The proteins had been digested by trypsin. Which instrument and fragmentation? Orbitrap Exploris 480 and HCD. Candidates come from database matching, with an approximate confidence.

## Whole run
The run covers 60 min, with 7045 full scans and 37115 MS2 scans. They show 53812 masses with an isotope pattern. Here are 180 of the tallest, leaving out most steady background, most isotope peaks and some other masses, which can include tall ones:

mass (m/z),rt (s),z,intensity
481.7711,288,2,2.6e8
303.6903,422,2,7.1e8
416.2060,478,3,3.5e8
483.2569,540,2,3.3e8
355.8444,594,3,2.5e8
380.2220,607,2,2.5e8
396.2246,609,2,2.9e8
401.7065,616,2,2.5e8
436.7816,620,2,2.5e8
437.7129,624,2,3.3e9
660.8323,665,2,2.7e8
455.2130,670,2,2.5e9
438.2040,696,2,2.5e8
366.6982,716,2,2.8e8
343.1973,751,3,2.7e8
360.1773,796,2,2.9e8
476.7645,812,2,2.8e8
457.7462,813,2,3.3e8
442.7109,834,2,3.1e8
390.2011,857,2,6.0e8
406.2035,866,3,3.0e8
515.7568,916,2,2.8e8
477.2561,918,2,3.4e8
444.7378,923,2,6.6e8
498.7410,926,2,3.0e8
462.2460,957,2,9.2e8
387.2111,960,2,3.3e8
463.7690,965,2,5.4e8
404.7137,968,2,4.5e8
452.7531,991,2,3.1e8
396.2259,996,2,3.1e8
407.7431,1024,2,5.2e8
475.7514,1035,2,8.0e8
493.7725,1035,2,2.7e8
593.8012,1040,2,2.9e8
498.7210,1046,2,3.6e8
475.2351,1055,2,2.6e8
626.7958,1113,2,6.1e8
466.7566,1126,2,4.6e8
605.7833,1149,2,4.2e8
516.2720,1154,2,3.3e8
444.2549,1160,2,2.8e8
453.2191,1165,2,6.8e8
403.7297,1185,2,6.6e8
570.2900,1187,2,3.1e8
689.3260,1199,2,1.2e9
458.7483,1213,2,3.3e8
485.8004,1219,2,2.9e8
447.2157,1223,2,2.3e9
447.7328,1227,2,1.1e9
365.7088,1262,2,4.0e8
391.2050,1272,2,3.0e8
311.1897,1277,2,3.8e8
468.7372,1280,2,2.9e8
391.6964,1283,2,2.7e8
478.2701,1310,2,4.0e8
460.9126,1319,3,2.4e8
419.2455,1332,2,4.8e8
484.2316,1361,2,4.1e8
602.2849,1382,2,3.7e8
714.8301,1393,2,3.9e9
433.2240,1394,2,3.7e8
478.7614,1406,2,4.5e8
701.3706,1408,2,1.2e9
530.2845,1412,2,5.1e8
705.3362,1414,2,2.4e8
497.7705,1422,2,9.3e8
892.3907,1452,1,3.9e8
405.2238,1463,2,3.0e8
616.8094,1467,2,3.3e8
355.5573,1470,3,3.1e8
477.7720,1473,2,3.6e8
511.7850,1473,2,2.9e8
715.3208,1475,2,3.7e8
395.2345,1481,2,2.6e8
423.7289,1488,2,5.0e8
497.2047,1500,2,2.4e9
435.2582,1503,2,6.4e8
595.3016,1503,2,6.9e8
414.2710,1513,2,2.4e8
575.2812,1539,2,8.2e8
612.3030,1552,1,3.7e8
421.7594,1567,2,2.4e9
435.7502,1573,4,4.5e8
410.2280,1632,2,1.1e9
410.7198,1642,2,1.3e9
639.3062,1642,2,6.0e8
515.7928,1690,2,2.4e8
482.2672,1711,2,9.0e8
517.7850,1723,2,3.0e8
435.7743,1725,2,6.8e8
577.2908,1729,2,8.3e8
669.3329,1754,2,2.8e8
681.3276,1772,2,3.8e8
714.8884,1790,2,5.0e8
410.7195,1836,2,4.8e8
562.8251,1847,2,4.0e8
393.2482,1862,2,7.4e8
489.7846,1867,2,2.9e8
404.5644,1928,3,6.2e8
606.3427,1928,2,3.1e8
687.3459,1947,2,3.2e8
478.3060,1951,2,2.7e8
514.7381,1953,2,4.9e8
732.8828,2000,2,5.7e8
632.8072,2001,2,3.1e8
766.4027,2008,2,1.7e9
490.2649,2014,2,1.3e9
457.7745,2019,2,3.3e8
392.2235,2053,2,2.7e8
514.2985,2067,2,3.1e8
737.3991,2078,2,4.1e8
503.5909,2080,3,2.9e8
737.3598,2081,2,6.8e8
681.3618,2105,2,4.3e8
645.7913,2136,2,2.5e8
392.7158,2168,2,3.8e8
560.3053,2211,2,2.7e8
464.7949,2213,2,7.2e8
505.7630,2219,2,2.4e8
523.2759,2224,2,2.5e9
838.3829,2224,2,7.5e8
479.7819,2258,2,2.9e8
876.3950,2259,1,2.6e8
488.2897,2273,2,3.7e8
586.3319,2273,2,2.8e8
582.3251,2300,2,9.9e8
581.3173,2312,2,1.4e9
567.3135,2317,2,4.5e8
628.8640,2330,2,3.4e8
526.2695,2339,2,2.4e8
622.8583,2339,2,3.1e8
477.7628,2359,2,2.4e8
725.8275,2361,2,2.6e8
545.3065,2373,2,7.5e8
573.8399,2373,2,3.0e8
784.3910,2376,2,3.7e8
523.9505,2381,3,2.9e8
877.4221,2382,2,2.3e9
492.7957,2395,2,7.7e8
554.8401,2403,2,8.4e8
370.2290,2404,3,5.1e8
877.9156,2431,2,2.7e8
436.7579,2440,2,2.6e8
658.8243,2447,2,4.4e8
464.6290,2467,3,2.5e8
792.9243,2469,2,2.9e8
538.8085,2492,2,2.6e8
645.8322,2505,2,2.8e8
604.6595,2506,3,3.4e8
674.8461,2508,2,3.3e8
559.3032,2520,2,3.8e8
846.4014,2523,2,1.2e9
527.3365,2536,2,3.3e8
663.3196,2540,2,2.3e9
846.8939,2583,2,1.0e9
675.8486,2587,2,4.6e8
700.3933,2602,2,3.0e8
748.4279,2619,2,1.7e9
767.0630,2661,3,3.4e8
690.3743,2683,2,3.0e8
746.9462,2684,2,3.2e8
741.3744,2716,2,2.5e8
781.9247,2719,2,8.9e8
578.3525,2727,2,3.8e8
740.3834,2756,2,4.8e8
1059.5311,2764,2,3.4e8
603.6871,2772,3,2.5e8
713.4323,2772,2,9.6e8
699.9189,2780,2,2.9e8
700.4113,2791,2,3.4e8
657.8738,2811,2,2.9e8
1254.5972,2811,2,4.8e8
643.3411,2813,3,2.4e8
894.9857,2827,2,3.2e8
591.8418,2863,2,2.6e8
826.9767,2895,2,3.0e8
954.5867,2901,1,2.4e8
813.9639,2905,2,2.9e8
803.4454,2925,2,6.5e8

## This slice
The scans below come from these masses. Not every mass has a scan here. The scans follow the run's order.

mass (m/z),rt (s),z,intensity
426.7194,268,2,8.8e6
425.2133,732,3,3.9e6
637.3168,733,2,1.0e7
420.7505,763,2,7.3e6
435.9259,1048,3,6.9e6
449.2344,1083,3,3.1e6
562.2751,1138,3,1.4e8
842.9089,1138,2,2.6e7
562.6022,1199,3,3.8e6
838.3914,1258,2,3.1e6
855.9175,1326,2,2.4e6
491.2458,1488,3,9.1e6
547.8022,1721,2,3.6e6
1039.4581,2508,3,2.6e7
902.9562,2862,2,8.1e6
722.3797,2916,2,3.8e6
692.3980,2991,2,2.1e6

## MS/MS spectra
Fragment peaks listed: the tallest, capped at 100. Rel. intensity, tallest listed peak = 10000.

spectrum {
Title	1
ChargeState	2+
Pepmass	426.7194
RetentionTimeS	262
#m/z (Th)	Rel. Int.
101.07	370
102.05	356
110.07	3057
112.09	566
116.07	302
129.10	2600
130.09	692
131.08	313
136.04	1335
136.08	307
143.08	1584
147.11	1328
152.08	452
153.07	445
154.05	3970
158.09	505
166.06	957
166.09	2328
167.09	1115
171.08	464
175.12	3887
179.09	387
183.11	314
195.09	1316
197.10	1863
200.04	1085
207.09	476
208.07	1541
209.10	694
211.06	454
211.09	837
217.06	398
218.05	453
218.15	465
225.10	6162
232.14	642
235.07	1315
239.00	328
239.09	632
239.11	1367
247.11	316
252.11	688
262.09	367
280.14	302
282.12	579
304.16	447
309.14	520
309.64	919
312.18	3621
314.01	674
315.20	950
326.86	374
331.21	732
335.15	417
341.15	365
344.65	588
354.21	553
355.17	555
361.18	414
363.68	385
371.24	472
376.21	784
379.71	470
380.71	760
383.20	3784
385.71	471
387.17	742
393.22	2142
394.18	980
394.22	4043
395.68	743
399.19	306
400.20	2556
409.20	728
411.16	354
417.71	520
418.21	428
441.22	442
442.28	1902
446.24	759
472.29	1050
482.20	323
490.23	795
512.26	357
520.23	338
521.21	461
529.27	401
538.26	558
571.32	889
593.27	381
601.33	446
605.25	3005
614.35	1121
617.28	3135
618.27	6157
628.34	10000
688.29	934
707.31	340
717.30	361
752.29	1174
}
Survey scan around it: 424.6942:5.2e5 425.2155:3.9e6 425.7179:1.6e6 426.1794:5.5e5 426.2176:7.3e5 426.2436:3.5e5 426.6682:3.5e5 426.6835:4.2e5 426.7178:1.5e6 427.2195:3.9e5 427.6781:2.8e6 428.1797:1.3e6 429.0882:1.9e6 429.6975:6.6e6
Candidates, best first:
1. SHGEAPVR, 99%
Assignments:
  175.12 y1
  371.24 y3
  442.28 y4
  571.32 y5
  628.34 y6
  383.20 y7^2
  225.10 b2
  282.12 b3
  411.16 b4
  482.20 b5
  158.09 y1-NH3
  354.21 y3-NH3
  207.09 b2-H2O
  197.10 a2
  417.71 precursor-H2O^2
  418.21 precursor-NH3^2
  102.05 Imm-E
  110.07 Imm-H
  112.09 Imm-R-NH3
Probably co-isolated: M[Oxidation]NM[Oxidation]DGVR [z=2] - b2 262.09, y3 331.21, y4 446.24, y5 593.27, y6 707.31

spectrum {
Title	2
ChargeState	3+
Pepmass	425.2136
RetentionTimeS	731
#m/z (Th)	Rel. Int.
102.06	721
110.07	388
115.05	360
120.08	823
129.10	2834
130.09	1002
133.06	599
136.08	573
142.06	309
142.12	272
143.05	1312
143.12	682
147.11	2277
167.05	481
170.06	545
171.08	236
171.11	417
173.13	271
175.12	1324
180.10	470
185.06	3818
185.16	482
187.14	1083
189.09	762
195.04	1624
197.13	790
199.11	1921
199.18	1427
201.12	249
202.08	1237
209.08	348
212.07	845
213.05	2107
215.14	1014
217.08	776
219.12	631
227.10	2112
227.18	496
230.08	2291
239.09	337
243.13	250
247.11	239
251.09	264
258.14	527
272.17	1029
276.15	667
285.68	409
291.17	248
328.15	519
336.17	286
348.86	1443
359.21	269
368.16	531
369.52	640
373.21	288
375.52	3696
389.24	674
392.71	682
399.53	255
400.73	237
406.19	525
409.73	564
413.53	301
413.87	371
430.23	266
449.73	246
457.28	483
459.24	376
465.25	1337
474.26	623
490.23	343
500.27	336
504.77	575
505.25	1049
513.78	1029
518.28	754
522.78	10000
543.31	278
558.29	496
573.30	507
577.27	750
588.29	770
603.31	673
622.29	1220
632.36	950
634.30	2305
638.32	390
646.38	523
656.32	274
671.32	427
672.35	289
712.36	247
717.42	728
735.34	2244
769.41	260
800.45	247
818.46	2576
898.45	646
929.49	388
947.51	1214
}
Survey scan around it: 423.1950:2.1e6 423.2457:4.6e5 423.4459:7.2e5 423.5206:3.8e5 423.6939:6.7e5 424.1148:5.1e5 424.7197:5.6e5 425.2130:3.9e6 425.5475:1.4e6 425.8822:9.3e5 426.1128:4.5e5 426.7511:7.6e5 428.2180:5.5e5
Candidates, best first:
1. DNPETAKEIEK, 99%
Assignments:
  147.11 y1
  276.15 y2
  389.24 y3
  518.28 y4
  646.38 y5
  717.42 y6
  359.21 y6^2
  818.46 y7
  409.73 y7^2
  947.51 y8
  474.26 y8^2
  522.78 y9^2
  348.86 y9^3
  230.08 b2
  129.10 y1-H2O
  130.09 y1-NH3
  258.14 y2-H2O
  500.27 y4-H2O
  800.45 y7-H2O
  400.73 y7-H2O^2
  929.49 y8-H2O
  465.25 y8-H2O^2
  513.78 y9-H2O^2
  212.07 b2-H2O
  213.05 b2-NH3
  202.08 a2
  328.15 int PET
  430.23 int ETAK
  656.32 int PETAKE
  102.06 Imm-E

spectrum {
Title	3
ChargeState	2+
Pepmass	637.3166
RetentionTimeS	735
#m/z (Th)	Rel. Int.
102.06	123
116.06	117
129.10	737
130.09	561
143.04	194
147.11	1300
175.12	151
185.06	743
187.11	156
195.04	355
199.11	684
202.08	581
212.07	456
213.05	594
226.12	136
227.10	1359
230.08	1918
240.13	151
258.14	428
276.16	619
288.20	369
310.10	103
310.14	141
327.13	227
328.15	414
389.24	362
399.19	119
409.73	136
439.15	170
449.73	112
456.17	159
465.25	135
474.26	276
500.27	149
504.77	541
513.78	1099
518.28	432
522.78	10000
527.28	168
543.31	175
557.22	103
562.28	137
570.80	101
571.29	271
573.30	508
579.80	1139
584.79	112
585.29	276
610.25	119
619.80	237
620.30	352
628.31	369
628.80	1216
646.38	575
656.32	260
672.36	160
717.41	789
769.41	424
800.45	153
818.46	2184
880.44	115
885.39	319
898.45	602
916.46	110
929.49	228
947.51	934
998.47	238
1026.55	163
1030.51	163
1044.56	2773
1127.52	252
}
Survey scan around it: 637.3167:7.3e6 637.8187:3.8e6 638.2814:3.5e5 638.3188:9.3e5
Same neutral mass as scan 2, at another charge and at about the same time. The peaks in common include that scan's y4, y5, y6, y7, y7^2, y8, y8^2 and y9^2.
Candidates, best first:
1. DNPETAKEIEK, 99%
Assignments:
  147.11 y1
  276.16 y2
  389.24 y3
  518.28 y4
  646.38 y5
  717.41 y6
  818.46 y7
  409.73 y7^2
  947.51 y8
  474.26 y8^2
  1044.56 y9
  522.78 y9^2
  579.80 y10^2
  230.08 b2
  327.13 b3
  456.17 b4
  557.22 b5
  885.39 b8
  998.47 b9
  1127.52 b10
  129.10 y1-H2O
  130.09 y1-NH3
  258.14 y2-H2O
  500.27 y4-H2O
  800.45 y7-H2O
  929.49 y8-H2O
  465.25 y8-H2O^2
  1026.55 y9-H2O
  513.78 y9-H2O^2
  570.80 y10-H2O^2
  571.29 y10-NH3^2
  212.07 b2-H2O
  213.05 b2-NH3
  310.10 b3-NH3
  439.15 b4-NH3
  610.25 b6-H2O
  202.08 a2
  628.31 precursor-H2O^2
  628.80 precursor-NH3^2
  199.11 int PE-CO
  227.10 int PE
  310.14 int PET-H2O
  328.15 int PET
  399.19 int PETA
  527.28 int PETAK
  656.32 int PETAKE
  102.06 Imm-E

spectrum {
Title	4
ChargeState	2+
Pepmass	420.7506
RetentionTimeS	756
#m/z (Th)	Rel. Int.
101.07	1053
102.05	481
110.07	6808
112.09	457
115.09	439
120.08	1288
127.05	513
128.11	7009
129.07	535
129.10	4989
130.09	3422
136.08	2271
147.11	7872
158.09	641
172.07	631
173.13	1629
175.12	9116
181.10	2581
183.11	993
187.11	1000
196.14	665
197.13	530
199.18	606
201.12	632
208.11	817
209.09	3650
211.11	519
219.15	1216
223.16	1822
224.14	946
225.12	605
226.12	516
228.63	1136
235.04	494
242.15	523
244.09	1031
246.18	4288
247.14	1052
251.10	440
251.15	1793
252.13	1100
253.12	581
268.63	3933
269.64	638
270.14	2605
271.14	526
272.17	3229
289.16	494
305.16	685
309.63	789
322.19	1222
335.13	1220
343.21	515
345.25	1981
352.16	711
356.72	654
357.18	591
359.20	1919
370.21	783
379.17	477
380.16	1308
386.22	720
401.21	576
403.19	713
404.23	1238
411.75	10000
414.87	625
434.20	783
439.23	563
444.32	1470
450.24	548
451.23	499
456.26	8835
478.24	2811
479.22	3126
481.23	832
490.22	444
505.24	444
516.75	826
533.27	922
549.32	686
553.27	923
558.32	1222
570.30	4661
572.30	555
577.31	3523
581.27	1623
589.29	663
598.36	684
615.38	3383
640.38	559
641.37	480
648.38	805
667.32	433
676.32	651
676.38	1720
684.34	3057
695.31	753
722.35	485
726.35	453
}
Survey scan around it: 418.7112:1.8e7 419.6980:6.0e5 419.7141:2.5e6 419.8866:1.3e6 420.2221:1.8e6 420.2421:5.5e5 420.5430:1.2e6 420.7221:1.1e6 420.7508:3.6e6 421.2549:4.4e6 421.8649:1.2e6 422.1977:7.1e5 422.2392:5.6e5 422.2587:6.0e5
Candidates, best first:
1. QPGNVVVK, 95%
Assignments:
  147.11 y1
  246.18 y2
  345.25 y3
  444.32 y4
  615.38 y6
  356.72 y7^2
  226.12 b2
  129.10 y1-H2O
  130.09 y1-NH3
  598.36 y6-NH3
  208.11 b2-H2O
  209.09 b2-NH3
  379.17 b4-H2O
  380.16 b4-NH3
  478.24 b5-H2O
  479.22 b5-NH3
  577.31 b6-H2O
  101.07 a1
  411.75 precursor-H2O^2
  271.14 int GNV
  370.21 int GNVV

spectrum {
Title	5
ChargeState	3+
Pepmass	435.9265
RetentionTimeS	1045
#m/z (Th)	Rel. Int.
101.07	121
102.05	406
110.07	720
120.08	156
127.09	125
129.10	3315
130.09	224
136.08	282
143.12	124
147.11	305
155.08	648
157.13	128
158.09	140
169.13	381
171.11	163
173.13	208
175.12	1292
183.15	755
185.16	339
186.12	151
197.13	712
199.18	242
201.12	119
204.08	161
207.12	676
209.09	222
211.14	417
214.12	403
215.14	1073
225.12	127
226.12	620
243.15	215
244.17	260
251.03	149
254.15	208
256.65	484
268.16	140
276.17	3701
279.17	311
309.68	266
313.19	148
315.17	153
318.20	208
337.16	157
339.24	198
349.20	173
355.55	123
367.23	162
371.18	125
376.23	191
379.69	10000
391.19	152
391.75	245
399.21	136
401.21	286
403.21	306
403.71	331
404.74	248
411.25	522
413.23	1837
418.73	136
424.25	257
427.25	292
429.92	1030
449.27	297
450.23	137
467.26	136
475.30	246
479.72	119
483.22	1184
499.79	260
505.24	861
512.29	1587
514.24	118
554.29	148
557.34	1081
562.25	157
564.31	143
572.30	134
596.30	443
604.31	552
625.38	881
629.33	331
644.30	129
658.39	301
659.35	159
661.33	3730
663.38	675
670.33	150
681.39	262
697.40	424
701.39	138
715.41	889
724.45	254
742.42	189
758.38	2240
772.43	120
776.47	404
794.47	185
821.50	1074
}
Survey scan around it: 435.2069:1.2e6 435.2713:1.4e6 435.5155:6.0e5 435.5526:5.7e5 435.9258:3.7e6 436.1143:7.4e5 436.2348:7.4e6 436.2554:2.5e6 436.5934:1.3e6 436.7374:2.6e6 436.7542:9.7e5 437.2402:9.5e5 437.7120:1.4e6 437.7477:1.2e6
Candidates, best first:
1. ELNKPVIVHTR, 99%
Assignments:
  175.12 y1
  276.17 y2
  413.23 y3
  207.12 y3^2
  512.29 y4
  256.65 y4^2
  625.38 y5
  313.19 y5^2
  724.45 y6
  821.50 y7
  411.25 y7^2
  475.30 y8^2
  681.39 b6
  794.47 b7
  158.09 y1-NH3
  225.12 b2-H2O
  467.26 b4-H2O
  564.31 b5-H2O
  663.38 b6-H2O
  776.47 b7-H2O
  102.05 a1
  215.14 a2
  429.92 precursor-H2O^3
  110.07 Imm-H
Probably co-isolated: LPGVNDTR [z=2] - b2 211.14, b3 268.16, b4 367.23, y3 391.19, y4 505.24, b6 596.30, y5 604.31, y6 661.33, y7 758.38

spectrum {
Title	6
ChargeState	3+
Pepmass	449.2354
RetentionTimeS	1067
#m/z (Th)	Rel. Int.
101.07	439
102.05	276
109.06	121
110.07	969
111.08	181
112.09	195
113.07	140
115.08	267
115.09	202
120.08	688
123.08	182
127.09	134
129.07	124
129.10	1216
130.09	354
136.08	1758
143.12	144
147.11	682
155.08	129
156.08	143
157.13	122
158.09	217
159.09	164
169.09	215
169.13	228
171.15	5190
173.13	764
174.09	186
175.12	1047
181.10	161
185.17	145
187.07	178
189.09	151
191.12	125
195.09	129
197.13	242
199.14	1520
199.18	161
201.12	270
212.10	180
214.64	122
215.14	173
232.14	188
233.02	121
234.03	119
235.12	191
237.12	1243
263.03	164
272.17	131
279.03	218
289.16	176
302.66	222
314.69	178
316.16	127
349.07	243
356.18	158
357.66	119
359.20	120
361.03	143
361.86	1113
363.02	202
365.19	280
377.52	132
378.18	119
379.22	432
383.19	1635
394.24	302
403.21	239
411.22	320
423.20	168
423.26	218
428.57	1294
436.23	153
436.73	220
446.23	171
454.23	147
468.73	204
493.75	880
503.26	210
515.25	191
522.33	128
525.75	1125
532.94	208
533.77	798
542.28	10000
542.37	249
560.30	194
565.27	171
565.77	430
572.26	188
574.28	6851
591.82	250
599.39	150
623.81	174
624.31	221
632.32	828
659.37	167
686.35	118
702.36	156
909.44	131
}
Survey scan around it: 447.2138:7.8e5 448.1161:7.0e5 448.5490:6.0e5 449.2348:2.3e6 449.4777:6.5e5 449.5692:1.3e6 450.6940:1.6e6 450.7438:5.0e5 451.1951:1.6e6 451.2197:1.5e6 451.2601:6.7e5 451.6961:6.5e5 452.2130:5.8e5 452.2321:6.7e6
Candidates, best first:
1. VVPNDREITM[Oxidation]R, 99%
Assignments:
  175.12 y1
  423.20 y3
  212.10 y3^2
  411.22 y6^2
  468.73 y7^2
  525.75 y8^2
  574.28 y9^2
  383.19 y9^3
  623.81 y10^2
  199.14 b2
  158.09 y1-NH3
  359.20 y3-CH4SO
  379.22 y6-CH4SO^2
  436.73 y7-CH4SO^2
  493.75 y8-CH4SO^2
  542.28 y9-CH4SO^2
  565.27 y9-H2O^2
  565.77 y9-NH3^2
  591.82 y10-CH4SO^2
  171.15 a2
  102.05 Imm-E
  112.09 Imm-R-NH3

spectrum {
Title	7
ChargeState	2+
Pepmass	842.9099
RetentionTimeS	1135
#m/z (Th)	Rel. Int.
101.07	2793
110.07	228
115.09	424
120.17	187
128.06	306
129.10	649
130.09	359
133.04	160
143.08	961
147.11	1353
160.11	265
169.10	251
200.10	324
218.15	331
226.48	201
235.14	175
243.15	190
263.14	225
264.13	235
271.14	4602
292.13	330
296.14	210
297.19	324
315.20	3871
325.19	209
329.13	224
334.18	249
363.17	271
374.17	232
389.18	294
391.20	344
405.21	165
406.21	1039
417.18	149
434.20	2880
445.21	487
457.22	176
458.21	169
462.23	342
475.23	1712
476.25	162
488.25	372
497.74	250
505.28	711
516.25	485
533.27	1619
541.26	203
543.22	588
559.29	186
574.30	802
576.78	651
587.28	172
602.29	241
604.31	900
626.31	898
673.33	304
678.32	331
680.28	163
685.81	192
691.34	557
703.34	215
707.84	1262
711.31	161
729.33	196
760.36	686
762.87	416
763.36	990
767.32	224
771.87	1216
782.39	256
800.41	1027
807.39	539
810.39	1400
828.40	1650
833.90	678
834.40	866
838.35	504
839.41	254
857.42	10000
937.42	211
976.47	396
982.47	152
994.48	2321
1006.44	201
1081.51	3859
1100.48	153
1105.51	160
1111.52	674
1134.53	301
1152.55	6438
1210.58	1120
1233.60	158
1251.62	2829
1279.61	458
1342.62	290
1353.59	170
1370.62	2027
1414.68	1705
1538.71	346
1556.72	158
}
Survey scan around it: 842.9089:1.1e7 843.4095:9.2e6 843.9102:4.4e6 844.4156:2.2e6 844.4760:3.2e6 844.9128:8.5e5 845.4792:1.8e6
Candidates, best first:
1. AAQYVASHPGEVC[Carbamidomethyl]PAK, 99%
Assignments:
  147.11 y1
  218.15 y2
  315.20 y3
  475.23 y4
  574.30 y5
  703.34 y6
  760.36 y7
  857.42 y8
  994.48 y9
  497.74 y9^2
  1081.51 y10
  541.26 y10^2
  1152.55 y11
  576.78 y11^2
  1251.62 y12
  626.31 y12^2
  1414.68 y13
  707.84 y13^2
  771.87 y14^2
  807.39 y15^2
  143.08 b2
  271.14 b3
  434.20 b4
  533.27 b5
  604.31 b6
  691.34 b7
  828.40 b8
  982.47 b10
  1111.52 b11
  1210.58 b12
  1370.62 b13
  685.81 b13^2
  1538.71 b15
  129.10 y1-H2O
  130.09 y1-NH3
  297.19 y3-H2O
  457.22 y4-H2O
  458.21 y4-NH3
  839.41 y8-H2O
  976.47 y9-H2O
  1134.53 y11-H2O
  1233.60 y12-H2O
  762.87 y14-H2O^2
  763.36 y14-NH3^2
  417.18 b4-NH3
  516.25 b5-NH3
  587.28 b6-NH3
  673.33 b7-H2O
  810.39 b8-H2O
  1353.59 b13-NH3
  115.09 a2
  243.15 a3
  406.21 a4
  505.28 a5
  800.41 a8
  1342.62 a13
  833.90 precursor-H2O^2
  834.40 precursor-NH3^2
  169.10 int PA
  200.10 int AQ
  235.14 int YV-CO
  263.14 int YV
  264.13 int QY-CO
  292.13 int QY
  296.14 int ASH
  329.13 int C[Carbamidomethyl]PA
  334.18 int YVA
  363.17 int AQY
  391.20 int QYV
  462.23 int AQYV
  543.22 int PGEVC[Carbamidomethyl]
  101.07 Imm-Q
  110.07 Imm-H
  133.04 Imm-C(cam)

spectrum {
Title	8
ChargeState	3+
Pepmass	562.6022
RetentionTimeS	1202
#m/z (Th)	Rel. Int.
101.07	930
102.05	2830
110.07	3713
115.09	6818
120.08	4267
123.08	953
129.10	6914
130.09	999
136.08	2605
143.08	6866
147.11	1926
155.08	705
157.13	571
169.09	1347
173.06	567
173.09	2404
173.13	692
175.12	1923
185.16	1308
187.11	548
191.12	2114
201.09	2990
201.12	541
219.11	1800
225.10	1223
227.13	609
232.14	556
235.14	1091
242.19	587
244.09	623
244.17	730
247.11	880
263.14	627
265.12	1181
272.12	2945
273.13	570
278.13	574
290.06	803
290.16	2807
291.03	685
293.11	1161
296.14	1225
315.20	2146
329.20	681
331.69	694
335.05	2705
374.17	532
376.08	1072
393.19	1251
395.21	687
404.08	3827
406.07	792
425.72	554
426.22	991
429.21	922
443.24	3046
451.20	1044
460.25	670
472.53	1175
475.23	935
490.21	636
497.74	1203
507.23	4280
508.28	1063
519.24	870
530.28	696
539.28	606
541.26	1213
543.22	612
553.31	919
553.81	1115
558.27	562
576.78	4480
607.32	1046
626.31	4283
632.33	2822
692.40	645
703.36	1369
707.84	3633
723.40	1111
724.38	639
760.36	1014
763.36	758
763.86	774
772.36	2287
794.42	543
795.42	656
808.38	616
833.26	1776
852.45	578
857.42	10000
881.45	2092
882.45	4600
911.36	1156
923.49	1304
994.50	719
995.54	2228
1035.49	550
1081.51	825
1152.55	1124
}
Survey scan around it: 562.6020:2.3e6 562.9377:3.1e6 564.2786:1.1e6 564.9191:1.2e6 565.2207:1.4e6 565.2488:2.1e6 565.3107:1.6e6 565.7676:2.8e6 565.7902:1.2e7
Relative to scan 7, the neutral mass is about 0.98 Da heavier. The peaks in common include scan 7's y8, y9^2, y10, y10^2, y11, y11^2, y12^2 and y13^2. Shifted by that mass, divided by the ion's charge: scan 7's b3 to 272.12, y14^2 to 772.36.
Candidates, best first:
1. AAQ[Deamidated]YVASHPGEVC[Carbamidomethyl]PAK, 99%
Assignments:
  147.11 y1
  315.20 y3
  475.23 y4
  760.36 y7
  857.42 y8
  429.21 y8^2
  497.74 y9^2
  1081.51 y10
  541.26 y10^2
  1152.55 y11
  576.78 y11^2
  626.31 y12^2
  707.84 y13^2
  772.36 y14^2
  143.08 b2
  272.12 b3
  129.10 y1-H2O
  130.09 y1-NH3
  201.12 y2-NH3
  763.36 y14-H2O^2
  115.09 a2
  278.13 int ASH-H2O
  296.14 int ASH
  393.19 int ASHP
  395.21 int VASH
  543.22 int PGEVC[Carbamidomethyl]
  102.05 Imm-E
  110.07 Imm-H
  136.08 Imm-Y
  763.86 y14-H2O^2 13C

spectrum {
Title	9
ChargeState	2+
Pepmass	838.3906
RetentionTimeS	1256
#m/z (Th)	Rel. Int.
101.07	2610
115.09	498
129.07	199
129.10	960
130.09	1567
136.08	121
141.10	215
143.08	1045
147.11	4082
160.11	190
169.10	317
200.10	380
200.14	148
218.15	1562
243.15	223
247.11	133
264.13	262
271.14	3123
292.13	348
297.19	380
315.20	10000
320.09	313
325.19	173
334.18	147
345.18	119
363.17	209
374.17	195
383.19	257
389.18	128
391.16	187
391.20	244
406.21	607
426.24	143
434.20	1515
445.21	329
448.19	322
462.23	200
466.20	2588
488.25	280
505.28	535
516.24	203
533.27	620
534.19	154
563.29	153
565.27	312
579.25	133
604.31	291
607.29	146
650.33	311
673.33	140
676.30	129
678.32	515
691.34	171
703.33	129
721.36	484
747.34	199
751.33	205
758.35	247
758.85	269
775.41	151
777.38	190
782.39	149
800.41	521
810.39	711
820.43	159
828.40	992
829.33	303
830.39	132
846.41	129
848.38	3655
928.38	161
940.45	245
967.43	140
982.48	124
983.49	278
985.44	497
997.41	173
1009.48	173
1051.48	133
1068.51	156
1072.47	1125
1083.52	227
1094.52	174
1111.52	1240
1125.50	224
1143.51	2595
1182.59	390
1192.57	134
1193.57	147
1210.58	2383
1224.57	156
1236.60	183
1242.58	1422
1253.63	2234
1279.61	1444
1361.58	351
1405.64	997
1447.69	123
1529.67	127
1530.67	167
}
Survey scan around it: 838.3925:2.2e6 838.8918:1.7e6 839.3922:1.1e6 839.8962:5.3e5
Against scan 7, the neutral mass is about 9.04 Da lighter. Recurring here: that scan's b7, b8, b10, b11, b12, y1, y2 and y3. Moved by the same mass: that scan's b13 to 1361.58, b15 to 1529.67, y4 to 466.20, y5 to 565.27, y7 to 751.33.
Candidates, best first:
1. AAQYVASHPGEVC[Trioxidation]PAK, 90%
Assignments:
  147.11 y1
  218.15 y2
  315.20 y3
  466.20 y4
  565.27 y5
  751.33 y7
  848.38 y8
  985.44 y9
  1072.47 y10
  1143.51 y11
  1242.58 y12
  1405.64 y13
  703.33 y13^2
  143.08 b2
  271.14 b3
  434.20 b4
  533.27 b5
  604.31 b6
  691.34 b7
  828.40 b8
  982.48 b10
  1111.52 b11
  1210.58 b12
  1361.58 b13
  1529.67 b15
  129.10 y1-H2O
  130.09 y1-NH3
  200.14 y2-H2O
  297.19 y3-H2O
  448.19 y4-H2O
  967.43 y9-H2O
  1125.50 y11-H2O
  1224.57 y12-H2O
  758.35 y14-H2O^2
  516.24 b5-NH3
  673.33 b7-H2O
  810.39 b8-H2O
  1192.57 b12-H2O
  1193.57 b12-NH3
  115.09 a2
  243.15 a3
  406.21 a4
  505.28 a5
  800.41 a8
  1083.52 a11
  1182.59 a12
  141.10 int PA-CO
  169.10 int PA
  200.10 int AQ
  264.13 int QY-CO
  292.13 int QY
  320.09 int C[Trioxidation]PA
  334.18 int YVA
  363.17 int AQY
  383.19 int PGEV
  391.20 int QYV
  462.23 int AQYV
  534.19 int PGEVC[Trioxidation]
  101.07 Imm-Q
  136.08 Imm-Y
  758.85 y14-H2O^2 13C
  1530.67 b15 13C

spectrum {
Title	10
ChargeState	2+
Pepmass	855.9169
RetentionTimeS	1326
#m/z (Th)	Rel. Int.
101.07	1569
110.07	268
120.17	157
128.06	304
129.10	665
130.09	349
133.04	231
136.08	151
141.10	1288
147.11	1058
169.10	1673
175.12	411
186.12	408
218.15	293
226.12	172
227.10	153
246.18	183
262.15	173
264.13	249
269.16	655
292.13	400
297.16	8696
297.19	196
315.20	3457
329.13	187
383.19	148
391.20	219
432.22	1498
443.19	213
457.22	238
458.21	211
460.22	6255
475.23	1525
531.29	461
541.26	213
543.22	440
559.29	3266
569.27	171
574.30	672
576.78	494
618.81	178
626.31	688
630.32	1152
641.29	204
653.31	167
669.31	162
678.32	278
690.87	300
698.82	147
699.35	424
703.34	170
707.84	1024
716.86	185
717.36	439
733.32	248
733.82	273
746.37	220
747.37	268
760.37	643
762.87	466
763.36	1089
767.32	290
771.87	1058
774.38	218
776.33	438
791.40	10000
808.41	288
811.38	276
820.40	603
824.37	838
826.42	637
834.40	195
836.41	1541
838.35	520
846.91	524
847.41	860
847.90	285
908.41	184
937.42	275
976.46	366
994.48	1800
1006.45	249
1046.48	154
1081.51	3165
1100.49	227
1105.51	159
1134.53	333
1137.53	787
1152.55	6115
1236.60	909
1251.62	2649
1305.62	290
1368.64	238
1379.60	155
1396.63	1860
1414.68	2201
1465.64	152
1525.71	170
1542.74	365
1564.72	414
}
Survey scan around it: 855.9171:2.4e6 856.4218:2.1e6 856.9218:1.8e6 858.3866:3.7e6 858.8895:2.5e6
Compared with scan 7, this peptide measures about 26.01 Da heavier. The peaks in common include scan 7's y10^2, y11, y11^2, y12, y12^2, y13, y13^2 and y14^2. Moved by the same mass: scan 7's b2 to 169.10, b3 to 297.16, b4 to 460.22, b5 to 559.29, b6 to 630.32.
Candidates, best first:
1. [Delta:H(2)C(2)]-AAQYVASHPGEVC[Carbamidomethyl]PAK, 55%
2. something unlisted, 45%
Assignments:
  147.11 y1
  218.15 y2
  315.20 y3
  475.23 y4
  574.30 y5
  703.34 y6
  760.37 y7
  994.48 y9
  1081.51 y10
  541.26 y10^2
  1152.55 y11
  576.78 y11^2
  1251.62 y12
  626.31 y12^2
  1414.68 y13
  707.84 y13^2
  1542.74 y14
  771.87 y14^2
  169.10 b2
  297.16 b3
  460.22 b4
  559.29 b5
  630.32 b6
  717.36 b7
  1137.53 b11
  569.27 b11^2
  1236.60 b12
  618.81 b12^2
  1396.63 b13
  698.82 b13^2
  1564.72 b15
  129.10 y1-H2O
  130.09 y1-NH3
  297.19 y3-H2O
  457.22 y4-H2O
  458.21 y4-NH3
  976.46 y9-H2O
  1134.53 y11-H2O
  1525.71 y14-NH3
  762.87 y14-H2O^2
  763.36 y14-NH3^2
  443.19 b4-NH3
  699.35 b7-H2O
  836.41 b8-H2O
  1379.60 b13-NH3
  141.10 a2
  269.16 a3
  432.22 a4
  531.29 a5
  1368.64 a13
  846.91 precursor-H2O^2
  847.41 precursor-NH3^2
  264.13 int QY-CO
  292.13 int QY
  329.13 int C[Carbamidomethyl]PA
  383.19 int PGEV
  391.20 int QYV
  543.22 int PGEVC[Carbamidomethyl]
  101.07 Imm-Q
  110.07 Imm-H
  133.04 Imm-C(cam)
  136.08 Imm-Y

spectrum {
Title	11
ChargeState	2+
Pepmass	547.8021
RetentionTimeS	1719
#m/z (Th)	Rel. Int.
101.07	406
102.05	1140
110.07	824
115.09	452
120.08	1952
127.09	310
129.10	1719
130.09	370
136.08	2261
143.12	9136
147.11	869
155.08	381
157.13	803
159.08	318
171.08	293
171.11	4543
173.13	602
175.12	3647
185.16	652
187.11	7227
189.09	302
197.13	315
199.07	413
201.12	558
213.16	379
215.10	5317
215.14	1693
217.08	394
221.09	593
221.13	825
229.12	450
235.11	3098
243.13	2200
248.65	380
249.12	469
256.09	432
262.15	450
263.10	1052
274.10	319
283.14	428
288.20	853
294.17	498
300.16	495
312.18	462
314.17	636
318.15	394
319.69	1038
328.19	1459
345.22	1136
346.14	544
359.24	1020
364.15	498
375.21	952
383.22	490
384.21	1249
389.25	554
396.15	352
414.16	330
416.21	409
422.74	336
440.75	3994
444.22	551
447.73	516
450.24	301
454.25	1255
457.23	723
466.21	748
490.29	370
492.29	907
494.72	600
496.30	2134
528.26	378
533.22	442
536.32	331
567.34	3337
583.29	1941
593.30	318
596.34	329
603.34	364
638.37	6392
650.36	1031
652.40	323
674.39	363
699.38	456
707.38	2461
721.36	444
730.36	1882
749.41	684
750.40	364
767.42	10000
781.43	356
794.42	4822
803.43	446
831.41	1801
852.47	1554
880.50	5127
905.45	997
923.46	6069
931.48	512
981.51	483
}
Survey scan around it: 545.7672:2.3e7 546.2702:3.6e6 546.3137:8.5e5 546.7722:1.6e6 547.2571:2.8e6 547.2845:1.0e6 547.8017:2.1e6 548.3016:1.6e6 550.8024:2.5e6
Candidates, best first:
1. DVIEAAHALR, 99%
Assignments:
  175.12 y1
  288.20 y2
  359.24 y3
  496.30 y4
  567.34 y5
  638.37 y6
  319.69 y6^2
  767.42 y7
  384.21 y7^2
  880.50 y8
  440.75 y8^2
  490.29 y9^2
  215.10 b2
  328.19 b3
  457.23 b4
  528.26 b5
  749.41 y7-H2O
  750.40 y7-NH3
  375.21 y7-H2O^2
  187.11 a2
  185.16 int VI-CO
  213.16 int VI
  215.14 int IE-CO
  243.13 int IE
  314.17 int IEA
  102.05 Imm-E
  110.07 Imm-H

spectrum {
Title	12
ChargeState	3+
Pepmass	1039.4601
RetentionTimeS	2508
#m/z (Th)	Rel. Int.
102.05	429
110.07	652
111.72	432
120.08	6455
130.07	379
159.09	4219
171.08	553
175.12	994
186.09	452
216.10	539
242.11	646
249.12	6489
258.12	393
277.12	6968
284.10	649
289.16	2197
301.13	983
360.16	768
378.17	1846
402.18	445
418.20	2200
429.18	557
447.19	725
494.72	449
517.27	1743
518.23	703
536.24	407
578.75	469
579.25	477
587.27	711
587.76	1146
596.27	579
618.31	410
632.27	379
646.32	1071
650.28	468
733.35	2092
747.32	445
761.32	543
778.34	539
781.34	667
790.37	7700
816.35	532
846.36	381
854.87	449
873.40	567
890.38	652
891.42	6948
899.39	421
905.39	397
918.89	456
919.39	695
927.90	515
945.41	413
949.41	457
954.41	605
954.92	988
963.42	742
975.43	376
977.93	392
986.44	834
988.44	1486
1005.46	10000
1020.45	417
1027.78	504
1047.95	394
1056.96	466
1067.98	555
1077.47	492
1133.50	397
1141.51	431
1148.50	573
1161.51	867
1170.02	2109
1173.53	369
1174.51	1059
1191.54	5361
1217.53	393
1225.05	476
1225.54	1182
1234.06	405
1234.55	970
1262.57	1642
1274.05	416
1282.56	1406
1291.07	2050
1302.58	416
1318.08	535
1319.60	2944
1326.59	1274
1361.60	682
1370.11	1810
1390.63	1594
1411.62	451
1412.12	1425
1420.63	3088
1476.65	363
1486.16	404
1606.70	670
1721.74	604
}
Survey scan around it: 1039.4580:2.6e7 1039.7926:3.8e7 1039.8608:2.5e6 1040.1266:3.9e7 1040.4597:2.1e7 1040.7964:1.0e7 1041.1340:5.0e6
Candidates, best first:
1. FETSANQGFYHIDSEAGAWNTGSEVENR, 99%
Assignments:
  175.12 y1
  289.16 y2
  418.20 y3
  517.27 y4
  646.32 y5
  733.35 y6
  790.37 y7
  891.42 y8
  1005.46 y9
  1191.54 y10
  596.27 y10^2
  1262.57 y11
  1319.60 y12
  1390.63 y13
  1606.70 y15
  1721.74 y16
  986.44 y18^2
  1067.98 y19^2
  1141.51 y20^2
  1170.02 y21^2
  1234.06 y22^2
  1291.07 y23^2
  1326.59 y24^2
  1370.11 y25^2
  1420.63 y26^2
  277.12 b2
  378.17 b3
  536.24 b5
  650.28 b6
  778.34 b7
  899.39 b16^2
  927.90 b17^2
  963.42 b18^2
  873.40 y8-H2O
  988.44 y9-NH3
  494.72 y9-NH3^2
  1173.53 y10-H2O
  1174.51 y10-NH3
  587.27 y10-H2O^2
  587.76 y10-NH3^2
  1302.58 y12-NH3
  977.93 y18-NH3^2
  1161.51 y21-NH3^2
  1225.05 y22-H2O^2
  1225.54 y22-NH3^2
  1318.08 y24-NH3^2
  1361.60 y25-NH3^2
  1411.62 y26-H2O^2
  1412.12 y26-NH3^2
  1476.65 y27-NH3^2
  360.16 b3-H2O
  447.19 b4-H2O
  518.23 b5-H2O
  632.27 b6-H2O
  747.32 b13-NH3^2
  854.87 b15-H2O^2
  890.38 b16-H2O^2
  918.89 b17-H2O^2
  919.39 b17-NH3^2
  954.41 b18-H2O^2
  1047.95 b19-NH3^2
  249.12 a2
  216.10 int NT
  258.12 int AW
  301.13 int YH
  402.18 int WNT
  102.05 Imm-E
  110.07 Imm-H
  120.08 Imm-F
  159.09 Imm-W
  954.92 b18-H2O^2 13C
  1234.55 y22^2 13C

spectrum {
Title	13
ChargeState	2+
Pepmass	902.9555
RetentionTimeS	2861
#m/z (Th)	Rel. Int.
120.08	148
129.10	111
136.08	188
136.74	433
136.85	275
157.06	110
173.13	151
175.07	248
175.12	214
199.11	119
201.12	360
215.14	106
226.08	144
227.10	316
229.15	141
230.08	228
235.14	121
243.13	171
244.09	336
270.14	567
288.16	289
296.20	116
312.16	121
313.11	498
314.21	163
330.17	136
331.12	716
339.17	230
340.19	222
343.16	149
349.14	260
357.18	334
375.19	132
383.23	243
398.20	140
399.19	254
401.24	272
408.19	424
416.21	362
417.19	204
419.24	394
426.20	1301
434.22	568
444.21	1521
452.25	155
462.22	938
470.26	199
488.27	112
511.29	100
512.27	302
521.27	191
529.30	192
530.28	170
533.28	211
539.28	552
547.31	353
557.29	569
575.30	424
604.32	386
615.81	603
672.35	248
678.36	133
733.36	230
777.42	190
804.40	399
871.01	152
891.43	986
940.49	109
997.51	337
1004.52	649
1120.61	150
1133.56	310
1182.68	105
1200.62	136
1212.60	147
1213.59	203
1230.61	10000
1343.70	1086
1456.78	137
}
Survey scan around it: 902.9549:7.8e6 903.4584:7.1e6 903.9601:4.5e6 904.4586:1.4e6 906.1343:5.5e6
Candidates, best first:
1. SSSSLLPELSAEANPFR, 99%
Assignments:
  175.12 y1
  419.24 y3
  533.28 y4
  604.32 y5
  733.36 y6
  804.40 y7
  891.43 y8
  1004.52 y9
  1133.56 y10
  1230.61 y11
  615.81 y11^2
  1343.70 y12
  1456.78 y13
  175.07 b2
  349.14 b4
  462.22 b5
  575.30 b6
  672.35 b7
  1212.60 y11-H2O
  1213.59 y11-NH3
  157.06 b2-H2O
  244.09 b3-H2O
  331.12 b4-H2O
  444.21 b5-H2O
  557.29 b6-H2O
  434.22 a5
  547.31 a6
  173.13 int SL-CO
  199.11 int PE-CO
  201.12 int SL
  215.14 int EL-CO
  227.10 int PE
  243.13 int EL
  270.14 int SSL-H2O
  288.16 int SSL
  296.20 int SLL-H2O
  312.16 int ELS-H2O
  314.21 int SLL
  330.17 int ELS
  340.19 int LPE
  375.19 int SSSL
  401.24 int SSLL
  120.08 Imm-F

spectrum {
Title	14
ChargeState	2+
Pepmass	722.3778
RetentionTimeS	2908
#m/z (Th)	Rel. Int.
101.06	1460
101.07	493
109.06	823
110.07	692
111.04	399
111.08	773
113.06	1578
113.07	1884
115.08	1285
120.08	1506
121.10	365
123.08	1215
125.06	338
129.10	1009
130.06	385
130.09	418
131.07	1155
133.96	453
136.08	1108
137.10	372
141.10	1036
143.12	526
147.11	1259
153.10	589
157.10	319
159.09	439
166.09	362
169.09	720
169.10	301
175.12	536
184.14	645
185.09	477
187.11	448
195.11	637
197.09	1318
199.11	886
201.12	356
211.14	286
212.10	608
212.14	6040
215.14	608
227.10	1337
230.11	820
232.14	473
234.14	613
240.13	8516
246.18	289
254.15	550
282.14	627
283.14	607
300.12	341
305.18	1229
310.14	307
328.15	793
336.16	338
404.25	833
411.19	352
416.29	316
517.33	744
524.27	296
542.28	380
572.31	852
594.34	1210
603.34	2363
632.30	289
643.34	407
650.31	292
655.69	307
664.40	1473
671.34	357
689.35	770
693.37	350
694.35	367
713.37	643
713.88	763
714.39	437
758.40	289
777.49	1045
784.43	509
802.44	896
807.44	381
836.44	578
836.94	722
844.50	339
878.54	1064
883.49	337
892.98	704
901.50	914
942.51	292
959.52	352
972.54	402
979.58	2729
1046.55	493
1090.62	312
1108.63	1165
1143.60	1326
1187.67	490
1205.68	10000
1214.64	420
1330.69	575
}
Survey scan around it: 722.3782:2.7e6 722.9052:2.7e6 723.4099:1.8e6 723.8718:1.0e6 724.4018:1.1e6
Candidates, best first:
1. QTAPSDWLEGLVK, 90%
Assignments:
  147.11 y1
  246.18 y2
  416.29 y4
  844.50 y7
  959.52 y8
  1046.55 y9
  1143.60 y10
  572.31 y10^2
  1214.64 y11
  230.11 b2
  129.10 y1-H2O
  130.09 y1-NH3
  212.10 b2-H2O
  283.14 b3-H2O
  101.07 a1
  713.37 precursor-H2O^2
  159.09 Imm-W
  713.88 precursor-H2O^2 13C

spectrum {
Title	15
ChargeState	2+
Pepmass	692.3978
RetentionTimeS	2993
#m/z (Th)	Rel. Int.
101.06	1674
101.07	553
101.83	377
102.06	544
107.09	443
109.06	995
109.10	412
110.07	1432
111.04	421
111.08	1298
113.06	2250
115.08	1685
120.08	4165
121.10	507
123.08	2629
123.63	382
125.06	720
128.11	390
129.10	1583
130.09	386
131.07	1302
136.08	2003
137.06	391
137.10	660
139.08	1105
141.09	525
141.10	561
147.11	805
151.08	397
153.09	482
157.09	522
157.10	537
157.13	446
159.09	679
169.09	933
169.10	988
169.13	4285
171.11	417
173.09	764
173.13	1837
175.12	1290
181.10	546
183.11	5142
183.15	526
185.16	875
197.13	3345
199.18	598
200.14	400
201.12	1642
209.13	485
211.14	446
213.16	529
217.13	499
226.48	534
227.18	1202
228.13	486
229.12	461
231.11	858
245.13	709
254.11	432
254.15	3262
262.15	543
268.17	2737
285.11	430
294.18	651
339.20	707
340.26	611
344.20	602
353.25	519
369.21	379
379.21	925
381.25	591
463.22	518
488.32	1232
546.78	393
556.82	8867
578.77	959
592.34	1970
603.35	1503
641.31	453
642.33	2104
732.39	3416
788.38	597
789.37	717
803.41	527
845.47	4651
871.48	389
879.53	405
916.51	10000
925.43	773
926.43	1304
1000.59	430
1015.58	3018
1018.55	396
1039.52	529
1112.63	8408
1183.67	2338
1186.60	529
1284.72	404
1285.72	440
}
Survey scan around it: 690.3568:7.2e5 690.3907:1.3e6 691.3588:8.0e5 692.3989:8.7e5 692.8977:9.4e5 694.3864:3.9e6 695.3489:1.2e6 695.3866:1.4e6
Candidates, best first:
1. VTAPVALEDLLSR, 99%
Assignments:
  175.12 y1
  262.15 y2
  488.32 y4
  603.35 y5
  732.39 y6
  845.47 y7
  916.51 y8
  1015.58 y9
  1112.63 y10
  556.82 y10^2
  1183.67 y11
  592.34 y11^2
  1284.72 y12
  201.12 b2
  369.21 b4
  183.11 b2-H2O
  254.15 b3-H2O
  173.13 a2
  141.10 int AP-CO
  169.10 int AP
  169.13 int PV-CO
  171.11 int VA
  173.09 int TA
  197.13 int PV
  199.18 int LL-CO
  227.18 int LL
  229.12 int DL
  268.17 int APV
  339.20 int APVA
  381.25 int PVAL
  102.06 Imm-E
  1285.72 y12 13C

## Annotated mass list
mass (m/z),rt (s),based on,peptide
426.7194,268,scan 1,SHGEAPVR
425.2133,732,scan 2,DNPETAKEIEK
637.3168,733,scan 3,DNPETAKEIEK
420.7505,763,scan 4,QPGNVVVK
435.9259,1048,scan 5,ELNKPVIVHTR
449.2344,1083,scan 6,VVPNDREITM[Oxidation]R
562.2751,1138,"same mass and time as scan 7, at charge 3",AAQYVASHPGEVC[Carbamidomethyl]PAK
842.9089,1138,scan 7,AAQYVASHPGEVC[Carbamidomethyl]PAK
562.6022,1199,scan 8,AAQ[Deamidated]YVASHPGEVC[Carbamidomethyl]PAK
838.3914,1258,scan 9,AAQYVASHPGEVC[Trioxidation]PAK
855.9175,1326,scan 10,[Delta:H(2)C(2)]-AAQYVASHPGEVC[Carbamidomethyl]PAK (uncertain)
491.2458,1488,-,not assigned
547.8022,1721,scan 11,DVIEAAHALR
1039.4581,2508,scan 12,FETSANQGFYHIDSEAGAWNTGSEVENR
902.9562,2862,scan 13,SSSSLLPELSAEANPFR
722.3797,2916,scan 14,QTAPSDWLEGLVK
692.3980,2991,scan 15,VTAPVALEDLLSR